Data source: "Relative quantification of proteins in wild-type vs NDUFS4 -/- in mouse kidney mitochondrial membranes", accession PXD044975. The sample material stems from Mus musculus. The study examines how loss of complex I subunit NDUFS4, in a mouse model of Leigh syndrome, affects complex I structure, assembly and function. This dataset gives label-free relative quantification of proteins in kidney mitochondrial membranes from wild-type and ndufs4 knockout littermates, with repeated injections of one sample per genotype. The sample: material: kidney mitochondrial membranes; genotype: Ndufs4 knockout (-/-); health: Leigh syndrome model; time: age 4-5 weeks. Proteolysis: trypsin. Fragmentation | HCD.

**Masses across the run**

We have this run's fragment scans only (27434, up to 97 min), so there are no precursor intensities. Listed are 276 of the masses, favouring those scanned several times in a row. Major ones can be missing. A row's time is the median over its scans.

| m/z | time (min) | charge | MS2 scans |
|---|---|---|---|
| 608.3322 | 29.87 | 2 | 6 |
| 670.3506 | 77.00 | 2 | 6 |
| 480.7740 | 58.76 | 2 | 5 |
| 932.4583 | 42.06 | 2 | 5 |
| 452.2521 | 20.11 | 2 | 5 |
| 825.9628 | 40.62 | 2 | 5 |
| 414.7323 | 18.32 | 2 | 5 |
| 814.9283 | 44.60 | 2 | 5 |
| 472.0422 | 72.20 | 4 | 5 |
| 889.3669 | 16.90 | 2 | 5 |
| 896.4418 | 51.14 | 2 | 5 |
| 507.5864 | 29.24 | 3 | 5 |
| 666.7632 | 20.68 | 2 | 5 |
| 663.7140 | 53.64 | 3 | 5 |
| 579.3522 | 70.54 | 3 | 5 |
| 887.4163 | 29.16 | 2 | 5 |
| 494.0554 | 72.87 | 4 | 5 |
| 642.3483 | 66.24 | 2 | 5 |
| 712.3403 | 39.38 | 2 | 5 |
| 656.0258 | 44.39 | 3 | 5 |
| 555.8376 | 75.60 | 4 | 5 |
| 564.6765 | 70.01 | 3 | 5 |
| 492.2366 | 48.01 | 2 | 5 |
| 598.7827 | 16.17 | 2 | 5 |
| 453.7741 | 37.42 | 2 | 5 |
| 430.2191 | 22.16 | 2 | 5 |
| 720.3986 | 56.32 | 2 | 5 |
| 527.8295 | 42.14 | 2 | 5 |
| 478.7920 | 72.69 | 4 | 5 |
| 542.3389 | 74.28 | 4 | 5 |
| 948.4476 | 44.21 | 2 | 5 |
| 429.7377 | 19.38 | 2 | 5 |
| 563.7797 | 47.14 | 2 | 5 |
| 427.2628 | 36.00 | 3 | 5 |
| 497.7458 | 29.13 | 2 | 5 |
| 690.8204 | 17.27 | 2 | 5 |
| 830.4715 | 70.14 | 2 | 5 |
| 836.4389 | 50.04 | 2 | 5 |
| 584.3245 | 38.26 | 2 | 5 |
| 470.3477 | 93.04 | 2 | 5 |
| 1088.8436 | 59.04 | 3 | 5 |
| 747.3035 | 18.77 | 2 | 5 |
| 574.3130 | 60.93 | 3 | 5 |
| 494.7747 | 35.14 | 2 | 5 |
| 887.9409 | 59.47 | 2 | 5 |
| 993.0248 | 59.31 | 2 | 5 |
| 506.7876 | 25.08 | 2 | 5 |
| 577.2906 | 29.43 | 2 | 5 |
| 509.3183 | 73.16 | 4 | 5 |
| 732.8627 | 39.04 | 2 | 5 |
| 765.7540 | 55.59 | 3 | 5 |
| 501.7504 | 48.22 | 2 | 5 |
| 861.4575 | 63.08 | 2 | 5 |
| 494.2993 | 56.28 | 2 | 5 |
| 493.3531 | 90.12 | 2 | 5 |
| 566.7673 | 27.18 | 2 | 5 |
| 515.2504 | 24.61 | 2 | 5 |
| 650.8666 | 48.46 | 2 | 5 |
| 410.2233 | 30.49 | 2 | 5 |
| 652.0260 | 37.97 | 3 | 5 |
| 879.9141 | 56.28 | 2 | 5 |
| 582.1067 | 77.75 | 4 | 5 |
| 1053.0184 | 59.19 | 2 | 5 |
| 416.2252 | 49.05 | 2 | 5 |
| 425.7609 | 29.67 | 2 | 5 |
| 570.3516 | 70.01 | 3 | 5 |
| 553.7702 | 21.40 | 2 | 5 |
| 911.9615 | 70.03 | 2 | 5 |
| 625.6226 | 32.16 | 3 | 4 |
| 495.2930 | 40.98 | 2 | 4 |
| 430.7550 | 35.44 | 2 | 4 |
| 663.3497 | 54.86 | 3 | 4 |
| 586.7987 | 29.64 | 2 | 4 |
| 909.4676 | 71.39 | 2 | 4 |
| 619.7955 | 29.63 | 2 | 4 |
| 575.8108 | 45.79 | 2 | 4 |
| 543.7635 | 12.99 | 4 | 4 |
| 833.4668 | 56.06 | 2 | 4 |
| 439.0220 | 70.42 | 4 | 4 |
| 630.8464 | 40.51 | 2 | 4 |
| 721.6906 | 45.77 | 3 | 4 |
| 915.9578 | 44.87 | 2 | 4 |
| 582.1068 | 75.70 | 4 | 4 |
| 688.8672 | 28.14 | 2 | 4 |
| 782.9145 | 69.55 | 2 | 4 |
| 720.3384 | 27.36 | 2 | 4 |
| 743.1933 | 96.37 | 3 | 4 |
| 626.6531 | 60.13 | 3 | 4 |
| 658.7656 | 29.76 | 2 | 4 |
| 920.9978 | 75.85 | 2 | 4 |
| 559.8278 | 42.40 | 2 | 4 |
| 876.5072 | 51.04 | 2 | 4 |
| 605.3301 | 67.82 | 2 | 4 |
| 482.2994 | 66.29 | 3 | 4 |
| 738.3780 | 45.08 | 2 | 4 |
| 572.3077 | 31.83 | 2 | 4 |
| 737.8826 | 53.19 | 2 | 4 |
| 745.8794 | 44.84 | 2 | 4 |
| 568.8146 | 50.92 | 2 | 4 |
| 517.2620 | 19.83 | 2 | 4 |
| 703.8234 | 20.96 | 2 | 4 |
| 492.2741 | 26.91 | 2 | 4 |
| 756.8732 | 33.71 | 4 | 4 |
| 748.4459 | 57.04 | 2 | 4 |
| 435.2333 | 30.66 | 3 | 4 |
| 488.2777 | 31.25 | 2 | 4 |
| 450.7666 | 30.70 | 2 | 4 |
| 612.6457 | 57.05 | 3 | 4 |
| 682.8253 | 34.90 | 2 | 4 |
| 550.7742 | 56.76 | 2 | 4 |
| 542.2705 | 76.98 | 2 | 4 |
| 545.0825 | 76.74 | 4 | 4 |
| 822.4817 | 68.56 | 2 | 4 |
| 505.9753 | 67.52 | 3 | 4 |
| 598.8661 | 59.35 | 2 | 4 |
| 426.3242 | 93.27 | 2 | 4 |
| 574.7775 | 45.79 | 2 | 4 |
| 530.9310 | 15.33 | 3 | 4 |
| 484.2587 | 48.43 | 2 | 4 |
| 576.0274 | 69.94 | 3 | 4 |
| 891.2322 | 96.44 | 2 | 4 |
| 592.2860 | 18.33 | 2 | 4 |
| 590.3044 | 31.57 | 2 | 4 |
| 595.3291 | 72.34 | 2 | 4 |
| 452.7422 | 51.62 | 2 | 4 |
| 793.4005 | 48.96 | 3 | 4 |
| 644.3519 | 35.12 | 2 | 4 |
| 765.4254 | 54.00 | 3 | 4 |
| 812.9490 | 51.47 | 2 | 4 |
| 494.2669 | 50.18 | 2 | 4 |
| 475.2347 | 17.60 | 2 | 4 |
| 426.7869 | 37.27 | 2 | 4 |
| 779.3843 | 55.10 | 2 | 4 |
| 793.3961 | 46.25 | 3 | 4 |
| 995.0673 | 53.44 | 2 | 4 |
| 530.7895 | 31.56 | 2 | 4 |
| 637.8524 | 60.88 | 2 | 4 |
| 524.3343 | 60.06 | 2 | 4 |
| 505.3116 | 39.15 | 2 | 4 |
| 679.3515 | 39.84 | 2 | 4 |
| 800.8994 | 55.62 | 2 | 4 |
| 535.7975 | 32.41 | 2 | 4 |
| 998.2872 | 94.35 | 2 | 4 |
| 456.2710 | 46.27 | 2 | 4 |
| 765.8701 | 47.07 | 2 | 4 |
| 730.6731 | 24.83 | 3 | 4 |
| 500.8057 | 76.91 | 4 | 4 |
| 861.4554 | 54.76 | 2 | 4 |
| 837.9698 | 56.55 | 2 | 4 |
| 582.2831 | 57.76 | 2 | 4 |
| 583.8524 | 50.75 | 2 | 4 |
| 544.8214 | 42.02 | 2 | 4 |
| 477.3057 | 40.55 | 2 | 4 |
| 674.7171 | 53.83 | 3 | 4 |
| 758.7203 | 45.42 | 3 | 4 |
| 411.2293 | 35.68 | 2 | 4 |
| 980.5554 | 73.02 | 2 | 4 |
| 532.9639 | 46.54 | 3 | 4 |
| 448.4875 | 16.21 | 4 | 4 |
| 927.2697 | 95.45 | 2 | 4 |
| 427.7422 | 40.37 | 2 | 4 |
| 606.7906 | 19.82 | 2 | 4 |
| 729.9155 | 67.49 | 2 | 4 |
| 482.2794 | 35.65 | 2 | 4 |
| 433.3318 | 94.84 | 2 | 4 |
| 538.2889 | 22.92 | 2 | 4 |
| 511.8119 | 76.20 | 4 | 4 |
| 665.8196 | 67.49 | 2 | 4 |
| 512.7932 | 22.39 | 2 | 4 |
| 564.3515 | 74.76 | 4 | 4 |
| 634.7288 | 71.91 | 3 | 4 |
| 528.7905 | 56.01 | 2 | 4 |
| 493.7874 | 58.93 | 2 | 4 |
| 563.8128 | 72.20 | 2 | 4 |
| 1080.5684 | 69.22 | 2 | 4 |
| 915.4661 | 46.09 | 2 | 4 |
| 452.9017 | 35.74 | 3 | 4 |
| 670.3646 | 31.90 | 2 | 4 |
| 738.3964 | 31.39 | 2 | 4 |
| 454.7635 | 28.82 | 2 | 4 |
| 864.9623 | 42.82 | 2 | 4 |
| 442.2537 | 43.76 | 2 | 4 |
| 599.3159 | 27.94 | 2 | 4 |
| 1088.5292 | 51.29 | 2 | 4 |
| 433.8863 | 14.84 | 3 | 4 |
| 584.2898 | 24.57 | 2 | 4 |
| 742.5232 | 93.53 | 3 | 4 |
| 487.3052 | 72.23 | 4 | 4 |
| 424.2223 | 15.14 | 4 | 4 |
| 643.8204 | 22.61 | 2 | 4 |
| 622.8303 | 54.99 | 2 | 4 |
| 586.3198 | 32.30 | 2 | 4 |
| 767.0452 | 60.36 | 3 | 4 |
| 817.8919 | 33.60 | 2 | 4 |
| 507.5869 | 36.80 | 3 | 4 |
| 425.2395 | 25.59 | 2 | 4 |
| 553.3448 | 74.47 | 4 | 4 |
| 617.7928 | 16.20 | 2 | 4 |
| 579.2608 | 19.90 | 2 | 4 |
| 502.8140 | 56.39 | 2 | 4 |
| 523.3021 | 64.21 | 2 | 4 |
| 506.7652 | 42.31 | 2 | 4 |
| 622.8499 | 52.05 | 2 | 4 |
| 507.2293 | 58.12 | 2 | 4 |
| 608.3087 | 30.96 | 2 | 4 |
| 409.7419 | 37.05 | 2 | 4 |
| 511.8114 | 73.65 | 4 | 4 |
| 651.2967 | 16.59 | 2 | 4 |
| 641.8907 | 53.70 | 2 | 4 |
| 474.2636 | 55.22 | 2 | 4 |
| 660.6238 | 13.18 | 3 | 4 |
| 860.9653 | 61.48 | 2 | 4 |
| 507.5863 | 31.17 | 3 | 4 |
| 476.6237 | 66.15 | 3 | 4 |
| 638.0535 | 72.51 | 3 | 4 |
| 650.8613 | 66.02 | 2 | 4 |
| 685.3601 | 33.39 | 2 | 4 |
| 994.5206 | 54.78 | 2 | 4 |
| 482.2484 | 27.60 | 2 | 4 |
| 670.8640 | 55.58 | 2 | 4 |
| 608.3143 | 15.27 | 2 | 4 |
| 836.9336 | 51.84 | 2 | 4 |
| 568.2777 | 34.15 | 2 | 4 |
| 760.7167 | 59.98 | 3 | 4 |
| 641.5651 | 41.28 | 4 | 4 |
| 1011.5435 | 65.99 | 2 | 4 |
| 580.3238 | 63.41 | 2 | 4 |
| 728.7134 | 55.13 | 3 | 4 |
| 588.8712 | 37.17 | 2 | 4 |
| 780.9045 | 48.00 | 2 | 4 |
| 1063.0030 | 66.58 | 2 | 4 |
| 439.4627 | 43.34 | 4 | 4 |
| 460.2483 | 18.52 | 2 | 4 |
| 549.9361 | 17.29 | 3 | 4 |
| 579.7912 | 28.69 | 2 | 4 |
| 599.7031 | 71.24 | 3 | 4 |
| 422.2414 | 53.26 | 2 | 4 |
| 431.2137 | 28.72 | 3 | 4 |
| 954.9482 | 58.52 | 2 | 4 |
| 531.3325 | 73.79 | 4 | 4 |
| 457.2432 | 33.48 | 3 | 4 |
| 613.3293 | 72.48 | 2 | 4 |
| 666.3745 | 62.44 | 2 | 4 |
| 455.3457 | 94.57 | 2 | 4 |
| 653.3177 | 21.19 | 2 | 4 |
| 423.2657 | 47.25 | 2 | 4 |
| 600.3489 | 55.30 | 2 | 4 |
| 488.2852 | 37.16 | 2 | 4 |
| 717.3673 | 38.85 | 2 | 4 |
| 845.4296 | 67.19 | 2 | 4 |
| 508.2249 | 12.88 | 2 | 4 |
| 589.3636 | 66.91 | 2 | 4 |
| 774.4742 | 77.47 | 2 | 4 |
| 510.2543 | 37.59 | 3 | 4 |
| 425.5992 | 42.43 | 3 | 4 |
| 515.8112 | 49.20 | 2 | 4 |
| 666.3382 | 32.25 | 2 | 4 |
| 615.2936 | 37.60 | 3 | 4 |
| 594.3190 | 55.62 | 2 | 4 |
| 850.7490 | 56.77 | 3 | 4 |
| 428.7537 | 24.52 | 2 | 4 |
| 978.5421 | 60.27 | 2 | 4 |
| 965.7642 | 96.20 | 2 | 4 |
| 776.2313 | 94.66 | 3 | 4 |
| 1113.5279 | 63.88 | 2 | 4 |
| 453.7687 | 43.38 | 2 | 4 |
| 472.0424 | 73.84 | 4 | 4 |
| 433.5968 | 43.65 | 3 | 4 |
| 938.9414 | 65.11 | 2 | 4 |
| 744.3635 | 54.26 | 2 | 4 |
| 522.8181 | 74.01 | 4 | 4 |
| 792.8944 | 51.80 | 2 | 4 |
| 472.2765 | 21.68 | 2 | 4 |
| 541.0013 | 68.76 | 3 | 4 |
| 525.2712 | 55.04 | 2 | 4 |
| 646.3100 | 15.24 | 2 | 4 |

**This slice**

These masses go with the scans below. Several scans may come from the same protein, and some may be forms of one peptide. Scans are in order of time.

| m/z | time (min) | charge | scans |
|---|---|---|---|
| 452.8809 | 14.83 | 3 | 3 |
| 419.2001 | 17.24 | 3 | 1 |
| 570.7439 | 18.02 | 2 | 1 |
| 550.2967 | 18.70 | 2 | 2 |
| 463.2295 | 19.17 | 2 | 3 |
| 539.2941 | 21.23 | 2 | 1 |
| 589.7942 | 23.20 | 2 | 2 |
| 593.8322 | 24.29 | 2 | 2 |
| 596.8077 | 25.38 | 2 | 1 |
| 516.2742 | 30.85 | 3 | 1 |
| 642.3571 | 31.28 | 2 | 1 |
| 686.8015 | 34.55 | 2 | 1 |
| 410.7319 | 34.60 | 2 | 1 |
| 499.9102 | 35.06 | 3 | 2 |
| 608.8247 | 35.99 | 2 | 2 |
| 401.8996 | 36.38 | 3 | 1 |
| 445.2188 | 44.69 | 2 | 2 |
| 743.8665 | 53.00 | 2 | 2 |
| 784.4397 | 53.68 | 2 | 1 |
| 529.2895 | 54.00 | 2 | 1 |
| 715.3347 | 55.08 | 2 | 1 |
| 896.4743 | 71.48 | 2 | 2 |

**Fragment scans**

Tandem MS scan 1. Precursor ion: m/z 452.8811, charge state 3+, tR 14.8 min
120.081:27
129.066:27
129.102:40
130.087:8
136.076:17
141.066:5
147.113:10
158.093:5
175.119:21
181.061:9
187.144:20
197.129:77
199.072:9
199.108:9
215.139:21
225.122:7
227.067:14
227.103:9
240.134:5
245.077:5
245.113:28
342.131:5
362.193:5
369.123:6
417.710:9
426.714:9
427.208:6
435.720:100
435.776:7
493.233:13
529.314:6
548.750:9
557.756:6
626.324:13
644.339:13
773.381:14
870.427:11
Rank 1: EIEDPEDRKPE, probability 99%
Protein: Calnexin (Canx, P35564)
Marked peaks:
* 435.720 = y7^2
* 245.113 = y2
* 215.139 = a2
* 773.381 = y6
* 227.067 = ED-18 internal
* 626.324 = y5-18
* 644.339 = y5
* 493.233 = y8^2
* 870.427 = y7
* 227.103 = y2-18
* 548.750 = y9-18^2
* 426.714 = y7-18^2
* 225.122 = b2-18
* 529.314 = y4
* 427.208 = y7-17^2
* 557.756 = y9^2
* 245.077 = ED internal
* 342.131 = EDP internal

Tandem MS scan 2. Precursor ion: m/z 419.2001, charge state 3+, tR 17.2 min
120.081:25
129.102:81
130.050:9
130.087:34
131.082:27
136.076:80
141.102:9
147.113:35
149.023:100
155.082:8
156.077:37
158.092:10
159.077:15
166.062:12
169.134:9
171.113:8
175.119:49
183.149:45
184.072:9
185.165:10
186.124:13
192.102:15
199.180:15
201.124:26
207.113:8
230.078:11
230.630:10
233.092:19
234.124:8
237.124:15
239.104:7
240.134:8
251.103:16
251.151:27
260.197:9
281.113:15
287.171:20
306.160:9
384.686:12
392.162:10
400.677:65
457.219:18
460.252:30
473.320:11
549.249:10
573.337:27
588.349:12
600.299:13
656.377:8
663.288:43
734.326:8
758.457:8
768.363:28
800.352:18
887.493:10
Rank 1: NDIIHNENMR, probability 99%
Protein: Ezrin (Ezr, P26040)
Marked peaks:
* 400.677 = y6^2
* 175.119 = y1
* 663.288 = y5
* 800.352 = y6
* 457.219 = y7^2
* 230.078 = b2
* 158.092 = y1-17
* 549.249 = y4
* 392.162 = y6-17^2
* 306.160 = y2

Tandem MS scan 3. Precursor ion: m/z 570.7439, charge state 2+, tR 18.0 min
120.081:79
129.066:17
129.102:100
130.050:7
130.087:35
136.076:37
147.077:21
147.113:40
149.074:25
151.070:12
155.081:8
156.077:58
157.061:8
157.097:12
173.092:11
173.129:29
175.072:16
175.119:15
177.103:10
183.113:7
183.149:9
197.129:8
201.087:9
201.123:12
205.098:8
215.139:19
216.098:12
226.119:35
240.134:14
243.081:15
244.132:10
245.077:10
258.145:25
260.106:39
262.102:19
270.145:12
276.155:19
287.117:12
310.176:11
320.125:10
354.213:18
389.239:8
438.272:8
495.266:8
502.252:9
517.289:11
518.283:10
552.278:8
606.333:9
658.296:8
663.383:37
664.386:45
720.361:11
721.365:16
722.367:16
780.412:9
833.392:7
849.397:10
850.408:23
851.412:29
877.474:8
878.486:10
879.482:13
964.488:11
Rank 1: FGDYNKEMH, probability 55%
Protein: Ezrin (Ezr, P26040), if the peptide is right
Marked peaks:
* 120.081 = immonium F
* 156.077 = y1
* 136.076 = immonium Y
* 287.117 = y2
* 320.125 = b3
* 177.103 = a2
* 205.098 = b2
* 658.296 = y5

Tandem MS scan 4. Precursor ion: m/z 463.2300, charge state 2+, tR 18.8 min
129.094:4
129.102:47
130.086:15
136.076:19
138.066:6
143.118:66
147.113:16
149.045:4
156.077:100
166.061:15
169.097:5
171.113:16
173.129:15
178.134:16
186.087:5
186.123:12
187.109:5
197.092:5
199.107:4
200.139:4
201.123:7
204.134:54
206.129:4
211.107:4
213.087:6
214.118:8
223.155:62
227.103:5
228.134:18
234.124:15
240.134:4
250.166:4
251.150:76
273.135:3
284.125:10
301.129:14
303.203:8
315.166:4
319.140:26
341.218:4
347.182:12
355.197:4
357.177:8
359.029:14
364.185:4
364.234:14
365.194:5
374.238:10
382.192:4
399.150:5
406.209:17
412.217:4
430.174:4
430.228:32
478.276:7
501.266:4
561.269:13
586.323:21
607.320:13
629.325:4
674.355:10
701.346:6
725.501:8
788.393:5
Rank 1: HLNLEYH, probability 98%
Protein: Isocitrate dehydrogenase [NAD] subunit, mitochondrial (Idh3b, Q91VA7)
Marked peaks:
* 156.077 = y1
* 251.150 = b2
* 223.155 = a2
* 319.140 = y2
* 136.076 = immonium Y
* 301.129 = y2-18
* 561.269 = y4
* 607.320 = b5
* 347.182 = b3-18
* 357.177 = NLE internal
* 478.276 = b4
* 138.066 = y1-18
* 365.194 = b3
* 788.393 = y6
* 341.218 = LNL internal
* 430.174 = y3-18

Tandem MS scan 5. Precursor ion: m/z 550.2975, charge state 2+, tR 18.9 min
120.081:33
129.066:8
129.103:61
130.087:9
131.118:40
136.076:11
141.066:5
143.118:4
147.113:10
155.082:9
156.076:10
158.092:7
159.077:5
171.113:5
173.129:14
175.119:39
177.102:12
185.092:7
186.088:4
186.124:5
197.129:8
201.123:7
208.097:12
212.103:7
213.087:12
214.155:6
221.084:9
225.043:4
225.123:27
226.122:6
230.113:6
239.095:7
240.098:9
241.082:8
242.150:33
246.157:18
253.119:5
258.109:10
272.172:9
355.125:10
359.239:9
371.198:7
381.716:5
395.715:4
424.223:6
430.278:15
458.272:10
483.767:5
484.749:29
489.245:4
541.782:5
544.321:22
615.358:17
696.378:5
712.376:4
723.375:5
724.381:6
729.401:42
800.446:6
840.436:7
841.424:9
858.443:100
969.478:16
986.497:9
Rank 1: IQENANALAR, probability 99%
Protein: Fructose-bisphosphate aldolase B (Aldob, Q91Y97)
Marked peaks:
* 858.443 = y8
* 729.401 = y7
* 175.119 = y1
* 242.150 = b2
* 484.749 = y9-18^2
* 225.123 = b2-17
* 544.321 = y5
* 246.157 = y2
* 615.358 = y6
* 969.478 = y9-17
* 430.278 = y4
* 258.109 = QE internal
* 240.098 = QE-18 internal
* 359.239 = y3
* 986.497 = y9
* 841.424 = y8-17
* 840.436 = y8-18
* 158.092 = y1-17
* 230.113 = QE-28 internal
* 214.155 = a2
* 541.782 = precursor-17^2
* 712.376 = y7-17
* 186.088 = NA internal

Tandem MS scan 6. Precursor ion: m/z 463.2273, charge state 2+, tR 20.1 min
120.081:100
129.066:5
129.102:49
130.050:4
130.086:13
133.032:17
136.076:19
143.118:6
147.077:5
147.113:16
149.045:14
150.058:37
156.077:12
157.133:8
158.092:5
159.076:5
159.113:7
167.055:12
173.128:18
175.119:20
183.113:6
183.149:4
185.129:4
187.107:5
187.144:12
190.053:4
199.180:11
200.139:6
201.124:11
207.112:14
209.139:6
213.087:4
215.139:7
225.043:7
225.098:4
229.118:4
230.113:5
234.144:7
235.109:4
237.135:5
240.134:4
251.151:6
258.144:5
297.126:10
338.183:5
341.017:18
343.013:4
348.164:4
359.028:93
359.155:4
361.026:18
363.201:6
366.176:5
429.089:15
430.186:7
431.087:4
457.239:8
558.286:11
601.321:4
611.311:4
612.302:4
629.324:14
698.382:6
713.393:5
Rank 1: KATQEAFM, probability 70%
Protein: Fructose-bisphosphate aldolase B (Aldob, Q91Y97), if the peptide is right
Marked peaks:
* 120.081 = immonium F
* 150.058 = y1
* 629.324 = b6
* 558.286 = b5
* 297.126 = y2
* 200.139 = b2
* 183.113 = b2-17
* 612.302 = b6-17
* 359.155 = TQE internal
* 611.311 = b6-18

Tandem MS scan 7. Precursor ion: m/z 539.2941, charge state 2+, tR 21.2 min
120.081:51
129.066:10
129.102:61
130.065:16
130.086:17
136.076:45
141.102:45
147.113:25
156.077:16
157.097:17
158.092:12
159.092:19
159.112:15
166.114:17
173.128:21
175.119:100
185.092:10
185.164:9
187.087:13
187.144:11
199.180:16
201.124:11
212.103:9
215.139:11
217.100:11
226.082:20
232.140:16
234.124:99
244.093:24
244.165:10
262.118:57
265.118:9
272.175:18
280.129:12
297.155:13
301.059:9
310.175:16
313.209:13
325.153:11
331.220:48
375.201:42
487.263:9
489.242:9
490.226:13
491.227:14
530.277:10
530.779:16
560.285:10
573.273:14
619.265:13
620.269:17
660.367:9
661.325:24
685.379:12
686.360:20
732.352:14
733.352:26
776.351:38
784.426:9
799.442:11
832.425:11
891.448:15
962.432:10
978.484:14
Rank 1: NFIISGDRR, probability 98%
Protein: Calnexin (Canx, P35564)
Marked peaks:
* 175.119 = y1
* 234.124 = a2
* 262.118 = b2
* 120.081 = immonium F
* 331.220 = y2
* 375.201 = b3
* 686.360 = y6-17
* 530.779 = precursor-17^2
* 573.273 = y5-17
* 313.209 = y2-18
* 158.092 = y1-17
* 685.379 = y6-18
* 799.442 = y7-17

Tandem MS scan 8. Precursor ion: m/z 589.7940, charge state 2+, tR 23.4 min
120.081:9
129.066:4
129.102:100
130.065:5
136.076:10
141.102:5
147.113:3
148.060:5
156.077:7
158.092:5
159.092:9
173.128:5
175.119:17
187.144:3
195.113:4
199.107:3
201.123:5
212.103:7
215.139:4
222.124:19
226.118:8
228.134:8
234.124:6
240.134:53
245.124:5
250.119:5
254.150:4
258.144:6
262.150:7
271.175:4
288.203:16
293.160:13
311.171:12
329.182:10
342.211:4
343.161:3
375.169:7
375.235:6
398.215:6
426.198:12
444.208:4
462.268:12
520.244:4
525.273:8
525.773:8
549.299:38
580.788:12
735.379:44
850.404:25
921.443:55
Rank 1: EKADWSSLSR, probability 99%
Protein: Cytochrome c oxidase subunit 4 isoform 1, mitochondrial (Cox4i1, P19783)
Marked peaks:
* 921.443 = y8
* 240.134 = b2-18
* 735.379 = y6
* 549.299 = y5
* 850.404 = y7
* 175.119 = y1
* 462.268 = y4
* 311.171 = b3-18
* 580.788 = precursor-18^2
* 426.198 = b4-18
* 329.182 = b3
* 159.092 = immonium W
* 525.773 = y9^2+i
* 525.273 = y9^2
* 262.150 = y2
* 258.144 = b2
* 375.235 = y3
* 158.092 = y1-17
* 201.123 = SL internal
* 245.124 = y2-17
* 173.128 = SL-28 internal
* 444.208 = b4

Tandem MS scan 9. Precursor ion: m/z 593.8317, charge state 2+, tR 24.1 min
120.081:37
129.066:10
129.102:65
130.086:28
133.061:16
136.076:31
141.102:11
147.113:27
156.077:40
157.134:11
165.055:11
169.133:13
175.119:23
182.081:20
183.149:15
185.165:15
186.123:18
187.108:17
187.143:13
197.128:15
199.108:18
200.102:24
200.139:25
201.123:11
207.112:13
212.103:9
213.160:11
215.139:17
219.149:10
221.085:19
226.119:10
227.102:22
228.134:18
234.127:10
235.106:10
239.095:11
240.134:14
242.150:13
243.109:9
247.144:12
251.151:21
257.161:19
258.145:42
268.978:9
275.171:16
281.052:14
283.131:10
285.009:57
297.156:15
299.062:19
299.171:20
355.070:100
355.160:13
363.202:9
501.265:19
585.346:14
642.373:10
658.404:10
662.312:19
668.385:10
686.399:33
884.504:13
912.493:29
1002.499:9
Rank 1: RFPALTPEQK, probability 80%
Protein: Fructose-bisphosphate aldolase B (Aldob, Q91Y97), if the peptide is right
Marked peaks:
* 129.102 = y1-18
* 258.145 = y2-17
* 120.081 = immonium F
* 686.399 = b6
* 912.493 = b8
* 130.086 = y1-17
* 147.113 = y1
* 501.265 = y4
* 257.161 = y2-18
* 275.171 = y2
* 585.346 = b5
* 884.504 = a8
* 355.160 = PEQ internal
* 668.385 = b6-18
* 658.404 = a6

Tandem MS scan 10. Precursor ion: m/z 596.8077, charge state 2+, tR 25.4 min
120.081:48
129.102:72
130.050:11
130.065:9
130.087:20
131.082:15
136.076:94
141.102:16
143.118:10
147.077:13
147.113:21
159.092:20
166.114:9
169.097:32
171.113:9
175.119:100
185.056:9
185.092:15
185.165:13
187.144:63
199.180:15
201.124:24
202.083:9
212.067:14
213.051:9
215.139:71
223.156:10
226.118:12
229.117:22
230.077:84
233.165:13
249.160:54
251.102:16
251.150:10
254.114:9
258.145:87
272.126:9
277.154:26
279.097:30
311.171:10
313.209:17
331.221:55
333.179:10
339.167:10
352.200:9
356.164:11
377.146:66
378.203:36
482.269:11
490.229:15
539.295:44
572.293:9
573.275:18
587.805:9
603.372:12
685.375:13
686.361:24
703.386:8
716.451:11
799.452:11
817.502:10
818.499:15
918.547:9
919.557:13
Against scan 7, the neutral mass is about 115.03 Da heavier. Recurring here: that scan's y1 and y2. Moved by the same mass: scan 7's b2 to 377.146 (b3 here), b3 to 490.229 (b4 here).
Rank 1: DNFIISGDRR, probability 99%
Protein: Calnexin (Canx, P35564)
Marked peaks:
* 175.119 = y1
* 258.145 = ISG internal
* 230.077 = b2
* 377.146 = b3
* 331.221 = y2
* 120.081 = immonium F
* 539.295 = y9^2
* 686.361 = y6-17
* 573.275 = y5-17
* 313.209 = y2-18
* 490.229 = b4
* 212.067 = b2-18
* 685.375 = y6-18
* 482.269 = y8^2
* 352.200 = y6^2
* 572.293 = y5-18
* 587.805 = precursor-18^2
* 202.083 = a2
* 213.051 = b2-17
* 703.386 = y6

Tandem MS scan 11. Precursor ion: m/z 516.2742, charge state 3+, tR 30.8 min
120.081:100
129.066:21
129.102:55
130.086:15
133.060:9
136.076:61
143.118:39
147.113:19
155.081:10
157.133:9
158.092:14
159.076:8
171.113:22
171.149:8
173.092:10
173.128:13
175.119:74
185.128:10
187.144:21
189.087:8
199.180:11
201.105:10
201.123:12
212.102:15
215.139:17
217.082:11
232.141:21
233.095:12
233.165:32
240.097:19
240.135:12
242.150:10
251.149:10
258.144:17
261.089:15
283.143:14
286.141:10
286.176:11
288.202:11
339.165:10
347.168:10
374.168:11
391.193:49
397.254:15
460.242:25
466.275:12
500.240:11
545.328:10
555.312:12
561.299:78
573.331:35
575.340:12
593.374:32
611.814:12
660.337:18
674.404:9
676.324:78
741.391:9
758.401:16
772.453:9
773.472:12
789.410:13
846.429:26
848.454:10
Rank 1: KETTIQGLDGLSER, probability 99%
Protein: Fructose-bisphosphate aldolase B (Aldob, Q91Y97)
Marked peaks:
* 561.299 = y5
* 676.324 = y6
* 175.119 = y1
* 391.193 = y3
* 573.331 = b5
* 846.429 = y8
* 460.242 = b4
* 258.144 = b2
* 758.401 = b7
* 158.092 = y1-17
* 789.410 = y7
* 555.312 = b5-18
* 240.135 = b2-18
* 374.168 = y3-17
* 286.141 = GLD internal
* 545.328 = a5

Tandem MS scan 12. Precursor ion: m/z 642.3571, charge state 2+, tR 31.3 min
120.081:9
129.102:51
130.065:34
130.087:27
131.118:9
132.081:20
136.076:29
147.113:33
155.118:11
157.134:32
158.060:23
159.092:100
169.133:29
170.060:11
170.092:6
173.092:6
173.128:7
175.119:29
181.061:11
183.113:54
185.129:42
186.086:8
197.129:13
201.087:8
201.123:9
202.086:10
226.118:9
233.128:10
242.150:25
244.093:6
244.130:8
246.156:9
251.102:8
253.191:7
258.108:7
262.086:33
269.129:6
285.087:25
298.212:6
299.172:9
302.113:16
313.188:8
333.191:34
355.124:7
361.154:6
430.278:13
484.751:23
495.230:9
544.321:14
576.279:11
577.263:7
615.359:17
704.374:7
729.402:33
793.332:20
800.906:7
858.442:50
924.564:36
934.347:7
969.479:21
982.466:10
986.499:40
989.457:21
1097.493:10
Against scan 5, the neutral mass is about 184.12 Da heavier. Recurring here: scan 5's y1, y2, y4, y5, y6, y7, y8 and y9.
Rank 1: LAIQENANALAR, probability 99%
Protein: Fructose-bisphosphate aldolase B (Aldob, Q91Y97)
Marked peaks:
* 858.442 = y8
* 185.129 = b2
* 986.499 = y9
* 729.402 = y7
* 157.134 = a2
* 175.119 = y1
* 484.751 = y9-18^2
* 969.479 = y9-17
* 615.359 = y6
* 544.321 = y5
* 430.278 = y4
* 299.172 = NAL internal
* 246.156 = y2
* 313.188 = AIQ internal
* 298.212 = b3

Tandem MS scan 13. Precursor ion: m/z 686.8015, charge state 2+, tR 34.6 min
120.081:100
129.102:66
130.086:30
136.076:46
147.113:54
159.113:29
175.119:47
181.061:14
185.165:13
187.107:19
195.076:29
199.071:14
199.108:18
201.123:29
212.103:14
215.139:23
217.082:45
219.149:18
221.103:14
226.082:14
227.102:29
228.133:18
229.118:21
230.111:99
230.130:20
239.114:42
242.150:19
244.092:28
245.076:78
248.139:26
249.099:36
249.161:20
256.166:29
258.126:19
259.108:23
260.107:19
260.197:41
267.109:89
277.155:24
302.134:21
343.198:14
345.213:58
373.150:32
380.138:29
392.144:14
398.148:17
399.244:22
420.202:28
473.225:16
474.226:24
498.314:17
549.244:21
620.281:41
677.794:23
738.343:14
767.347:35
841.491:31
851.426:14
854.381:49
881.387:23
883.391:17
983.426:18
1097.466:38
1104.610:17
Rank 1: QFNESFAEMNR, probability 99%
Protein: Cytochrome c oxidase subunit 4 isoform 1, mitochondrial (Cox4i1, P19783)
Marked peaks:
* 120.081 = immonium F
* 854.381 = y7
* 175.119 = y1
* 620.281 = y5
* 1097.466 = y9
* 767.347 = y6
* 373.150 = b3-17
* 420.202 = y3
* 248.139 = a2
* 259.108 = b2-17
* 677.794 = precursor-18^2
* 302.134 = y5-17^2
* 549.244 = y4
* 258.126 = b2-18
* 983.426 = y8

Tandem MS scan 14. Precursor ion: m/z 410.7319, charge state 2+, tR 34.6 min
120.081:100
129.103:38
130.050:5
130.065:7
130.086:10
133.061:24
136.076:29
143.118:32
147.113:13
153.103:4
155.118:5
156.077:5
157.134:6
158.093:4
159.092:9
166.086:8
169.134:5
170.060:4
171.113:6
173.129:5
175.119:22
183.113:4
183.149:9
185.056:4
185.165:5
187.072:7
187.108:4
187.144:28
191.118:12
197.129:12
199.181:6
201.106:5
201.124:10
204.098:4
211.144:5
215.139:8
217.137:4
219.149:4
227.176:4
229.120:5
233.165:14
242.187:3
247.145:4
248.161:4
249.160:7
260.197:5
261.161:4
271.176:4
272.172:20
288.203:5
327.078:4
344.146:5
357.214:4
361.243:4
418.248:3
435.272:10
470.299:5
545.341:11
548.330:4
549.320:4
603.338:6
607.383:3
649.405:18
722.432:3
Rank 1: KLDLFAN, probability 45%
Protein: Isocitrate dehydrogenase [NAD] subunit, mitochondrial (Idh3b, Q91VA7), if the peptide is right
Marked peaks:
* 120.081 = immonium F
* 133.061 = y1
* 187.072 = y2-17
* 470.299 = b4
* 357.214 = b3
* 204.098 = y2
* 242.187 = b2

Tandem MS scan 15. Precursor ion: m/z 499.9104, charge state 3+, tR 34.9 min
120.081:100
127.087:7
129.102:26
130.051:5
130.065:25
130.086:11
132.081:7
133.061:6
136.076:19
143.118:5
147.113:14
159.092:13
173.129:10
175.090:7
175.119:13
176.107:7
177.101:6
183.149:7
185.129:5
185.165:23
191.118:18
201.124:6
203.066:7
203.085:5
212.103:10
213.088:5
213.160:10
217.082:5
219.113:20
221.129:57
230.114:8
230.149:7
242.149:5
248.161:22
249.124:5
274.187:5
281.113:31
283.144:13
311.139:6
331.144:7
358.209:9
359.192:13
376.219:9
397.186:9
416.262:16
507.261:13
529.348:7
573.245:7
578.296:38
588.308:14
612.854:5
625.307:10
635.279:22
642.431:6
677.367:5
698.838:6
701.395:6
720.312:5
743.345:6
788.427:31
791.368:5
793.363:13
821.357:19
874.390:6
Rank 1: TFDRDWVAMQTK, probability 99%
Protein: Cytochrome c oxidase subunit 4 isoform 1, mitochondrial (Cox4i1, P19783)
Marked peaks:
* 120.081 = immonium F
* 221.129 = a2
* 578.296 = y5
* 129.102 = y1-18
* 248.161 = y2
* 635.279 = b5
* 821.357 = b6
* 147.113 = y1
* 359.192 = y3-17
* 793.363 = a6
* 507.261 = y4
* 159.092 = immonium W
* 130.086 = y1-17
* 212.103 = QT-18 internal
* 625.307 = y10^2
* 376.219 = y3
* 358.209 = y3-18
* 230.114 = QT internal
* 175.090 = AM-28 internal
* 573.245 = DRDW internal
* 230.149 = y2-18
* 331.144 = AMQ internal
* 698.838 = y11^2
* 203.085 = AM internal
* 677.367 = y6
* 249.124 = b2

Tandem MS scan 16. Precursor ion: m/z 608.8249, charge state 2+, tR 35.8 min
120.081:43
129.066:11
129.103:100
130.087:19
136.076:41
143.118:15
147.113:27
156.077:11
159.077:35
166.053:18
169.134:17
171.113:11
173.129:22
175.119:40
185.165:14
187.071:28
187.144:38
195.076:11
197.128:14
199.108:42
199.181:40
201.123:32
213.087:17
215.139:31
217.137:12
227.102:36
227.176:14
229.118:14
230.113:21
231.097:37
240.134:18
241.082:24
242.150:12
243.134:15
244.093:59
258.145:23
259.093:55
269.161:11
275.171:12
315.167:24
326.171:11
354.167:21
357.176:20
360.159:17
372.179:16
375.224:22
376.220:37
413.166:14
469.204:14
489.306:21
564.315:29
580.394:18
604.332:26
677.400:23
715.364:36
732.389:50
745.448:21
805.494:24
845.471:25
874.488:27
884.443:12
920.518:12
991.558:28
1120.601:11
Rank 1: EELIQDITQK, probability 99%
Protein: Ezrin (Ezr, P26040)
Marked peaks:
* 129.103 = y1-18
* 259.093 = b2
* 732.389 = y6
* 376.220 = y3
* 231.097 = a2
* 715.364 = y6-17
* 147.113 = y1
* 604.332 = y5
* 845.471 = y7
* 241.082 = b2-18
* 258.145 = y2-17
* 354.167 = b3-18
* 489.306 = y4
* 357.176 = IQD internal
* 130.087 = y1-17
* 372.179 = b3
* 275.171 = y2

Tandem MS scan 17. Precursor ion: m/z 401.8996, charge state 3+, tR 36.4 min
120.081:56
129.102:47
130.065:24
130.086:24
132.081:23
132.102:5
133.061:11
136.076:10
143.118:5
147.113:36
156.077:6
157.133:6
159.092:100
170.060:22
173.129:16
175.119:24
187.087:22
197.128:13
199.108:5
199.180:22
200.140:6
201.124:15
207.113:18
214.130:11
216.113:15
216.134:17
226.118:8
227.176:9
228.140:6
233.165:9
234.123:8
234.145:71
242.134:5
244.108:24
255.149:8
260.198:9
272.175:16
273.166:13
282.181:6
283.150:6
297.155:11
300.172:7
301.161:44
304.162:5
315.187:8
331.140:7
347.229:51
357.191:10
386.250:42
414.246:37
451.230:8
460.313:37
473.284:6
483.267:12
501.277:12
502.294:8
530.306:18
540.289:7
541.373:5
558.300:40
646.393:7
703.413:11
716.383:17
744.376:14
Rank 1: RGSLSGWILSK, probability 99%
Protein: Calnexin (Canx, P35564)
Marked peaks:
* 159.092 = immonium W
* 234.145 = y2
* 347.229 = y3
* 129.102 = y1-18
* 301.161 = b3
* 386.250 = a4
* 558.300 = b6
* 414.246 = b4
* 460.313 = y4
* 147.113 = y1
* 244.108 = GW internal
* 130.086 = y1-17
* 199.180 = IL-28 internal
* 530.306 = a6
* 216.134 = y2-18
* 716.383 = a7
* 173.129 = SL-28 internal
* 272.175 = WI-28 internal
* 201.124 = SL internal
* 216.113 = GW-28 internal
* 744.376 = b7
* 273.166 = a3
* 501.277 = b5
* 483.267 = b5-18
* 703.413 = y6
* 214.130 = b2
* 357.191 = GWI internal
* 227.176 = IL internal
* 315.187 = y5-17^2
* 540.289 = b6-18
* 331.140 = SGW internal
* 646.393 = y5
* 300.172 = WI internal
* 473.284 = a5
* 283.150 = b3-18
* 242.134 = b5-18^2

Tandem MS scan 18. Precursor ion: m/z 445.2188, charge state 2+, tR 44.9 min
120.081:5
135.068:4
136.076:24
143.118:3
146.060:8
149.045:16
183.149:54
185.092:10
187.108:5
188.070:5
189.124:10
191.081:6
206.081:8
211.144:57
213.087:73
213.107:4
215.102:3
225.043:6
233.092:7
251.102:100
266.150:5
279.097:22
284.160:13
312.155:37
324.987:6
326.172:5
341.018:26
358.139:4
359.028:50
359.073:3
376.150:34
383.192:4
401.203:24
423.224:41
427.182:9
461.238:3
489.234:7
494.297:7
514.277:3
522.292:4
Rank 1: DYPLPDVA, probability 90%
Protein: Cytochrome c oxidase subunit 4 isoform 1, mitochondrial (Cox4i1, P19783)
Marked peaks:
* 251.102 = a2
* 423.224 = PLPD internal
* 312.155 = PDV internal
* 376.150 = b3
* 401.203 = y4
* 136.076 = immonium Y
* 279.097 = b2
* 189.124 = y2
* 489.234 = b4
* 326.172 = LPD internal
* 522.292 = PLPDV internal
* 358.139 = b3-18
* 383.192 = y4-18
* 461.238 = a4

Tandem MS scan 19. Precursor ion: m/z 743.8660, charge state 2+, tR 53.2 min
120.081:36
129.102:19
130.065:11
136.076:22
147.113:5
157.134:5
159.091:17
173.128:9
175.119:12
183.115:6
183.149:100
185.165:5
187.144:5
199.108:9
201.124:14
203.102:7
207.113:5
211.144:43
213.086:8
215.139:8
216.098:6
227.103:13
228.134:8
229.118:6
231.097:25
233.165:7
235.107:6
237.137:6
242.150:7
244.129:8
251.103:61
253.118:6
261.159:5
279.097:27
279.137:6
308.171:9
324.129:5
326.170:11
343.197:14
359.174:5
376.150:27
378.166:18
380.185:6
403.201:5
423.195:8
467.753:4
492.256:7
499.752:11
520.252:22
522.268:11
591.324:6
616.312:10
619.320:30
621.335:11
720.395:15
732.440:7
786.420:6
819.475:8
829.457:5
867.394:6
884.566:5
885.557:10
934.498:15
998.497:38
Against scan 18, the neutral mass is about 597.29 Da heavier. Shared peaks include that scan's b2 and b3. Shifted by that mass: that scan's y2 to 786.420 (y7 here), y4 to 998.497 (y9 here).
Rank 1: DYPLPDVAHVTM[Oxidation]L, probability 99%
Protein: Cytochrome c oxidase subunit 4 isoform 1, mitochondrial (Cox4i1, P19783)
Marked peaks:
* 251.103 = a2
* 998.497 = y9
* 619.320 = PDVAHV internal
* 279.097 = b2
* 376.150 = b3
* 520.252 = PDVAH internal
* 136.076 = immonium Y
* 934.498 = y9-64
* 499.752 = y9^2
* 326.170 = LPD internal
* 616.312 = y5
* 308.171 = VAH internal
* 215.139 = y2-64
* 423.195 = DVAH internal
* 279.137 = y2
* 786.420 = y7
* 380.185 = y3
* 467.753 = y9-64^2

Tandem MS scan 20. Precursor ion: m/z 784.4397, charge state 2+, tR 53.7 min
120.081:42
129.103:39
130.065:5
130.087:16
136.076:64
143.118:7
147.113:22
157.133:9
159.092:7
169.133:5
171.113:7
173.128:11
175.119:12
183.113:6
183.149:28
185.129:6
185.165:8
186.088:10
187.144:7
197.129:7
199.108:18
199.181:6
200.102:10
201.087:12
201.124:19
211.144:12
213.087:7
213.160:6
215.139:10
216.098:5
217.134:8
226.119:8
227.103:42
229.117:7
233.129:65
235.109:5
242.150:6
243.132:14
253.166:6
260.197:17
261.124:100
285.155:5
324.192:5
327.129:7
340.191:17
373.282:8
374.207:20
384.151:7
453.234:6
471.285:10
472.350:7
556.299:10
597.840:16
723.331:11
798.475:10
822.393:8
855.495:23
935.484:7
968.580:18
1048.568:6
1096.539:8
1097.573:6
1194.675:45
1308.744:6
Rank 1: YPIPELGPNDVLLK, probability 99%
Protein: Sorbitol dehydrogenase (Sord, Q64442)
Marked peaks:
* 261.124 = b2
* 233.129 = a2
* 136.076 = immonium Y
* 1194.675 = y11
* 227.103 = PE internal
* 129.103 = y1-18
* 183.149 = PI-28 internal
* 855.495 = y8
* 147.113 = y1
* 374.207 = b3
* 968.580 = y9
* 199.108 = PE-28 internal
* 260.197 = y2
* 597.840 = y11^2
* 130.087 = y1-17
* 243.132 = EL internal
* 211.144 = PI internal
* 798.475 = y7
* 215.139 = EL-28 internal
* 185.165 = VL-28 internal
* 373.282 = y3
* 1096.539 = b10
* 327.129 = PND internal
* 472.350 = y4
* 384.151 = GPND internal
* 171.113 = LG internal
* 143.118 = LG-28 internal
* 213.160 = VL internal

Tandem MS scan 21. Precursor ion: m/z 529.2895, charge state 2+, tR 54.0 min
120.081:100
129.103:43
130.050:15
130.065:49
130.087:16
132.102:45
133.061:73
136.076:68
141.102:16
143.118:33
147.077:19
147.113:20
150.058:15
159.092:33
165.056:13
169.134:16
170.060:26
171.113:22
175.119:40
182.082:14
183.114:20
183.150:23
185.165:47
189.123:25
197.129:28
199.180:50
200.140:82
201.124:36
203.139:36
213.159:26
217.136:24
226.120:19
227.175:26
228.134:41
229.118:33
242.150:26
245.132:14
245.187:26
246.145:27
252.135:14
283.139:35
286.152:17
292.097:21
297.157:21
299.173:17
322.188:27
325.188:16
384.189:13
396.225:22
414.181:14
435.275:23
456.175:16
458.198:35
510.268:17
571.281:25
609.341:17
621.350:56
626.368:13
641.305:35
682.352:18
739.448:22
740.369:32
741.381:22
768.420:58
Rank 1: NIANPTAMLL, probability 85%
Protein: Isocitrate dehydrogenase [NAD] subunit, mitochondrial (Idh3b, Q91VA7)
Marked peaks:
* 200.140 = a2
* 132.102 = y1
* 228.134 = b2
* 227.175 = y2-18
* 245.187 = y2
* 682.352 = b7
* 299.173 = b3
* 510.268 = b5

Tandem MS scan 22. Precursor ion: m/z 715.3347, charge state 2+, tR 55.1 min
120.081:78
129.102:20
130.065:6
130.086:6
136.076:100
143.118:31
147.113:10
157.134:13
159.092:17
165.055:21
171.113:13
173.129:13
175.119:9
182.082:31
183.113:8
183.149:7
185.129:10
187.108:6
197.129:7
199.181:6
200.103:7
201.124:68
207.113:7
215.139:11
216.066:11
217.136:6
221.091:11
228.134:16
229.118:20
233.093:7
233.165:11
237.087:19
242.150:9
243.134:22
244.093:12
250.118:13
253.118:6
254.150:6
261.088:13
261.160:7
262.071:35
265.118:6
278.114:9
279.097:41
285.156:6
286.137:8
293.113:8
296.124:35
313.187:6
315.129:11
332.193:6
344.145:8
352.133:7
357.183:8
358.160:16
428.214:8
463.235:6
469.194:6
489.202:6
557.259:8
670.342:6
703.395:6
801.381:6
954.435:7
Rank 1: IAQDLEMYGINY, probability 99%
Protein: Ezrin (Ezr, P26040)
Marked peaks:
* 136.076 = immonium Y
* 279.097 = y2-17
* 296.124 = y2
* 182.082 = y1
* 358.160 = DLE internal
* 157.134 = a2
* 315.129 = AQD internal
* 185.129 = b2
* 278.114 = y2-18
* 428.214 = b4
* 352.133 = MYG internal
* 489.202 = DLEM internal
* 670.342 = b6
* 801.381 = b7
* 313.187 = b3
* 285.156 = GIN internal

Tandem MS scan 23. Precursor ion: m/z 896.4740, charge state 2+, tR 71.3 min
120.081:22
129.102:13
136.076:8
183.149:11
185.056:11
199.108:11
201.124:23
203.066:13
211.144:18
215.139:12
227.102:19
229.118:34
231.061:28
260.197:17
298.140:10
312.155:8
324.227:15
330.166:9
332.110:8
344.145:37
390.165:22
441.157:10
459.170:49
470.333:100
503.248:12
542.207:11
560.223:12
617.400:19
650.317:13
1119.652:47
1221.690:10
Rank 1: DDLDLTPEYLFPLLK, probability 99%
Protein: Mitochondrial Rho GTPase 1 (Rhot1, Q8BG51)
Marked peaks:
* 470.333 = y4
* 459.170 = b4
* 1119.652 = y9
* 344.145 = b3
* 229.118 = DL internal
* 231.061 = b2
* 201.124 = DL-28 internal
* 390.165 = PEY internal
* 120.081 = immonium F
* 617.400 = y5
* 227.102 = PE internal
* 211.144 = PL internal
* 260.197 = y2
* 324.227 = PLL internal
* 129.102 = y1-18
* 203.066 = a2
* 650.317 = PEYLF internal
* 215.139 = LT internal
* 503.248 = PEYL internal
* 199.108 = TP internal
* 183.149 = PL-28 internal
* 441.157 = b4-18
* 330.166 = DLT internal
* 136.076 = immonium Y
* 312.155 = DLT-18 internal

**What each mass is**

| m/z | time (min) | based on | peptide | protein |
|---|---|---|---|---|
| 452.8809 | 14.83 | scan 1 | EIEDPEDRKPE | Canx |
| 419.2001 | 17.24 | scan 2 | NDIIHNENMR | Ezr |
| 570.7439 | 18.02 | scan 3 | FGDYNKEMH (uncertain) | Ezr, if the peptide is right |
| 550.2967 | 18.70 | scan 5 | IQENANALAR | Aldob |
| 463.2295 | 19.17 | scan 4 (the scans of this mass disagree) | HLNLEYH | Idh3b |
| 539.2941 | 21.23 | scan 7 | NFIISGDRR | Canx |
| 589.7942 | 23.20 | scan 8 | EKADWSSLSR | Cox4i1 |
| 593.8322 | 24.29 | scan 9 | RFPALTPEQK (uncertain) | Aldob, if the peptide is right |
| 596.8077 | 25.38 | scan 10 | DNFIISGDRR | Canx |
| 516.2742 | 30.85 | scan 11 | KETTIQGLDGLSER | Aldob |
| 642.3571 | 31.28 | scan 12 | LAIQENANALAR | Aldob |
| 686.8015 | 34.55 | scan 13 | QFNESFAEMNR | Cox4i1 |
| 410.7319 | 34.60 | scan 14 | KLDLFAN (only a guess) | Idh3b, if the peptide is right |
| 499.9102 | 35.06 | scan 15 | TFDRDWVAMQTK | Cox4i1 |
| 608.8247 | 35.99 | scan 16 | EELIQDITQK | Ezr |
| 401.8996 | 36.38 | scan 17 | RGSLSGWILSK | Canx |
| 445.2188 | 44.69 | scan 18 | DYPLPDVA | Cox4i1 |
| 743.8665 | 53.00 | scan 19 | DYPLPDVAHVTM[Oxidation]L | Cox4i1 |
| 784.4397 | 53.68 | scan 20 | YPIPELGPNDVLLK | Sord |
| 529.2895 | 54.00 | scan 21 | NIANPTAMLL | Idh3b |
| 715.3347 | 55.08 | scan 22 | IAQDLEMYGINY | Ezr |
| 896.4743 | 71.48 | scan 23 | DDLDLTPEYLFPLLK | Rhot1 |

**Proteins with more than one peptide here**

- Scans 1, 7, 10 and 17: 4 peptides of Calnexin (Canx, P35564). These scans cover residues 78-88, 276-286 and 437-446 of its 591 residues.
- Scans 2, 16 and 22: 3 peptides of Ezrin (Ezr, P26040). These scans cover residues 91-100, 194-205 and 550-559 of its 586 residues. Scan 3 may belong here too.
- Scans 4 and 21: 2 peptides of Isocitrate dehydrogenase [NAD] subunit, mitochondrial (Idh3b, Q91VA7). These scans cover residues 317-326 and 334-340 of its 384 residues. Scan 14 may belong here too.
- Scans 5, 11 and 12: 3 peptides of Fructose-bisphosphate aldolase B (Aldob, Q91Y97). These scans cover residues 121-134 and 162-173 of its 364 residues. Scans 6 and 9 may belong here too.
- Scans 8, 13, 15, 18 and 19: 5 peptides of Cytochrome c oxidase subunit 4 isoform 1, mitochondrial (Cox4i1, P19783). These scans cover residues 43-55, 66-75, 85-95 and 132-143 of its 169 residues.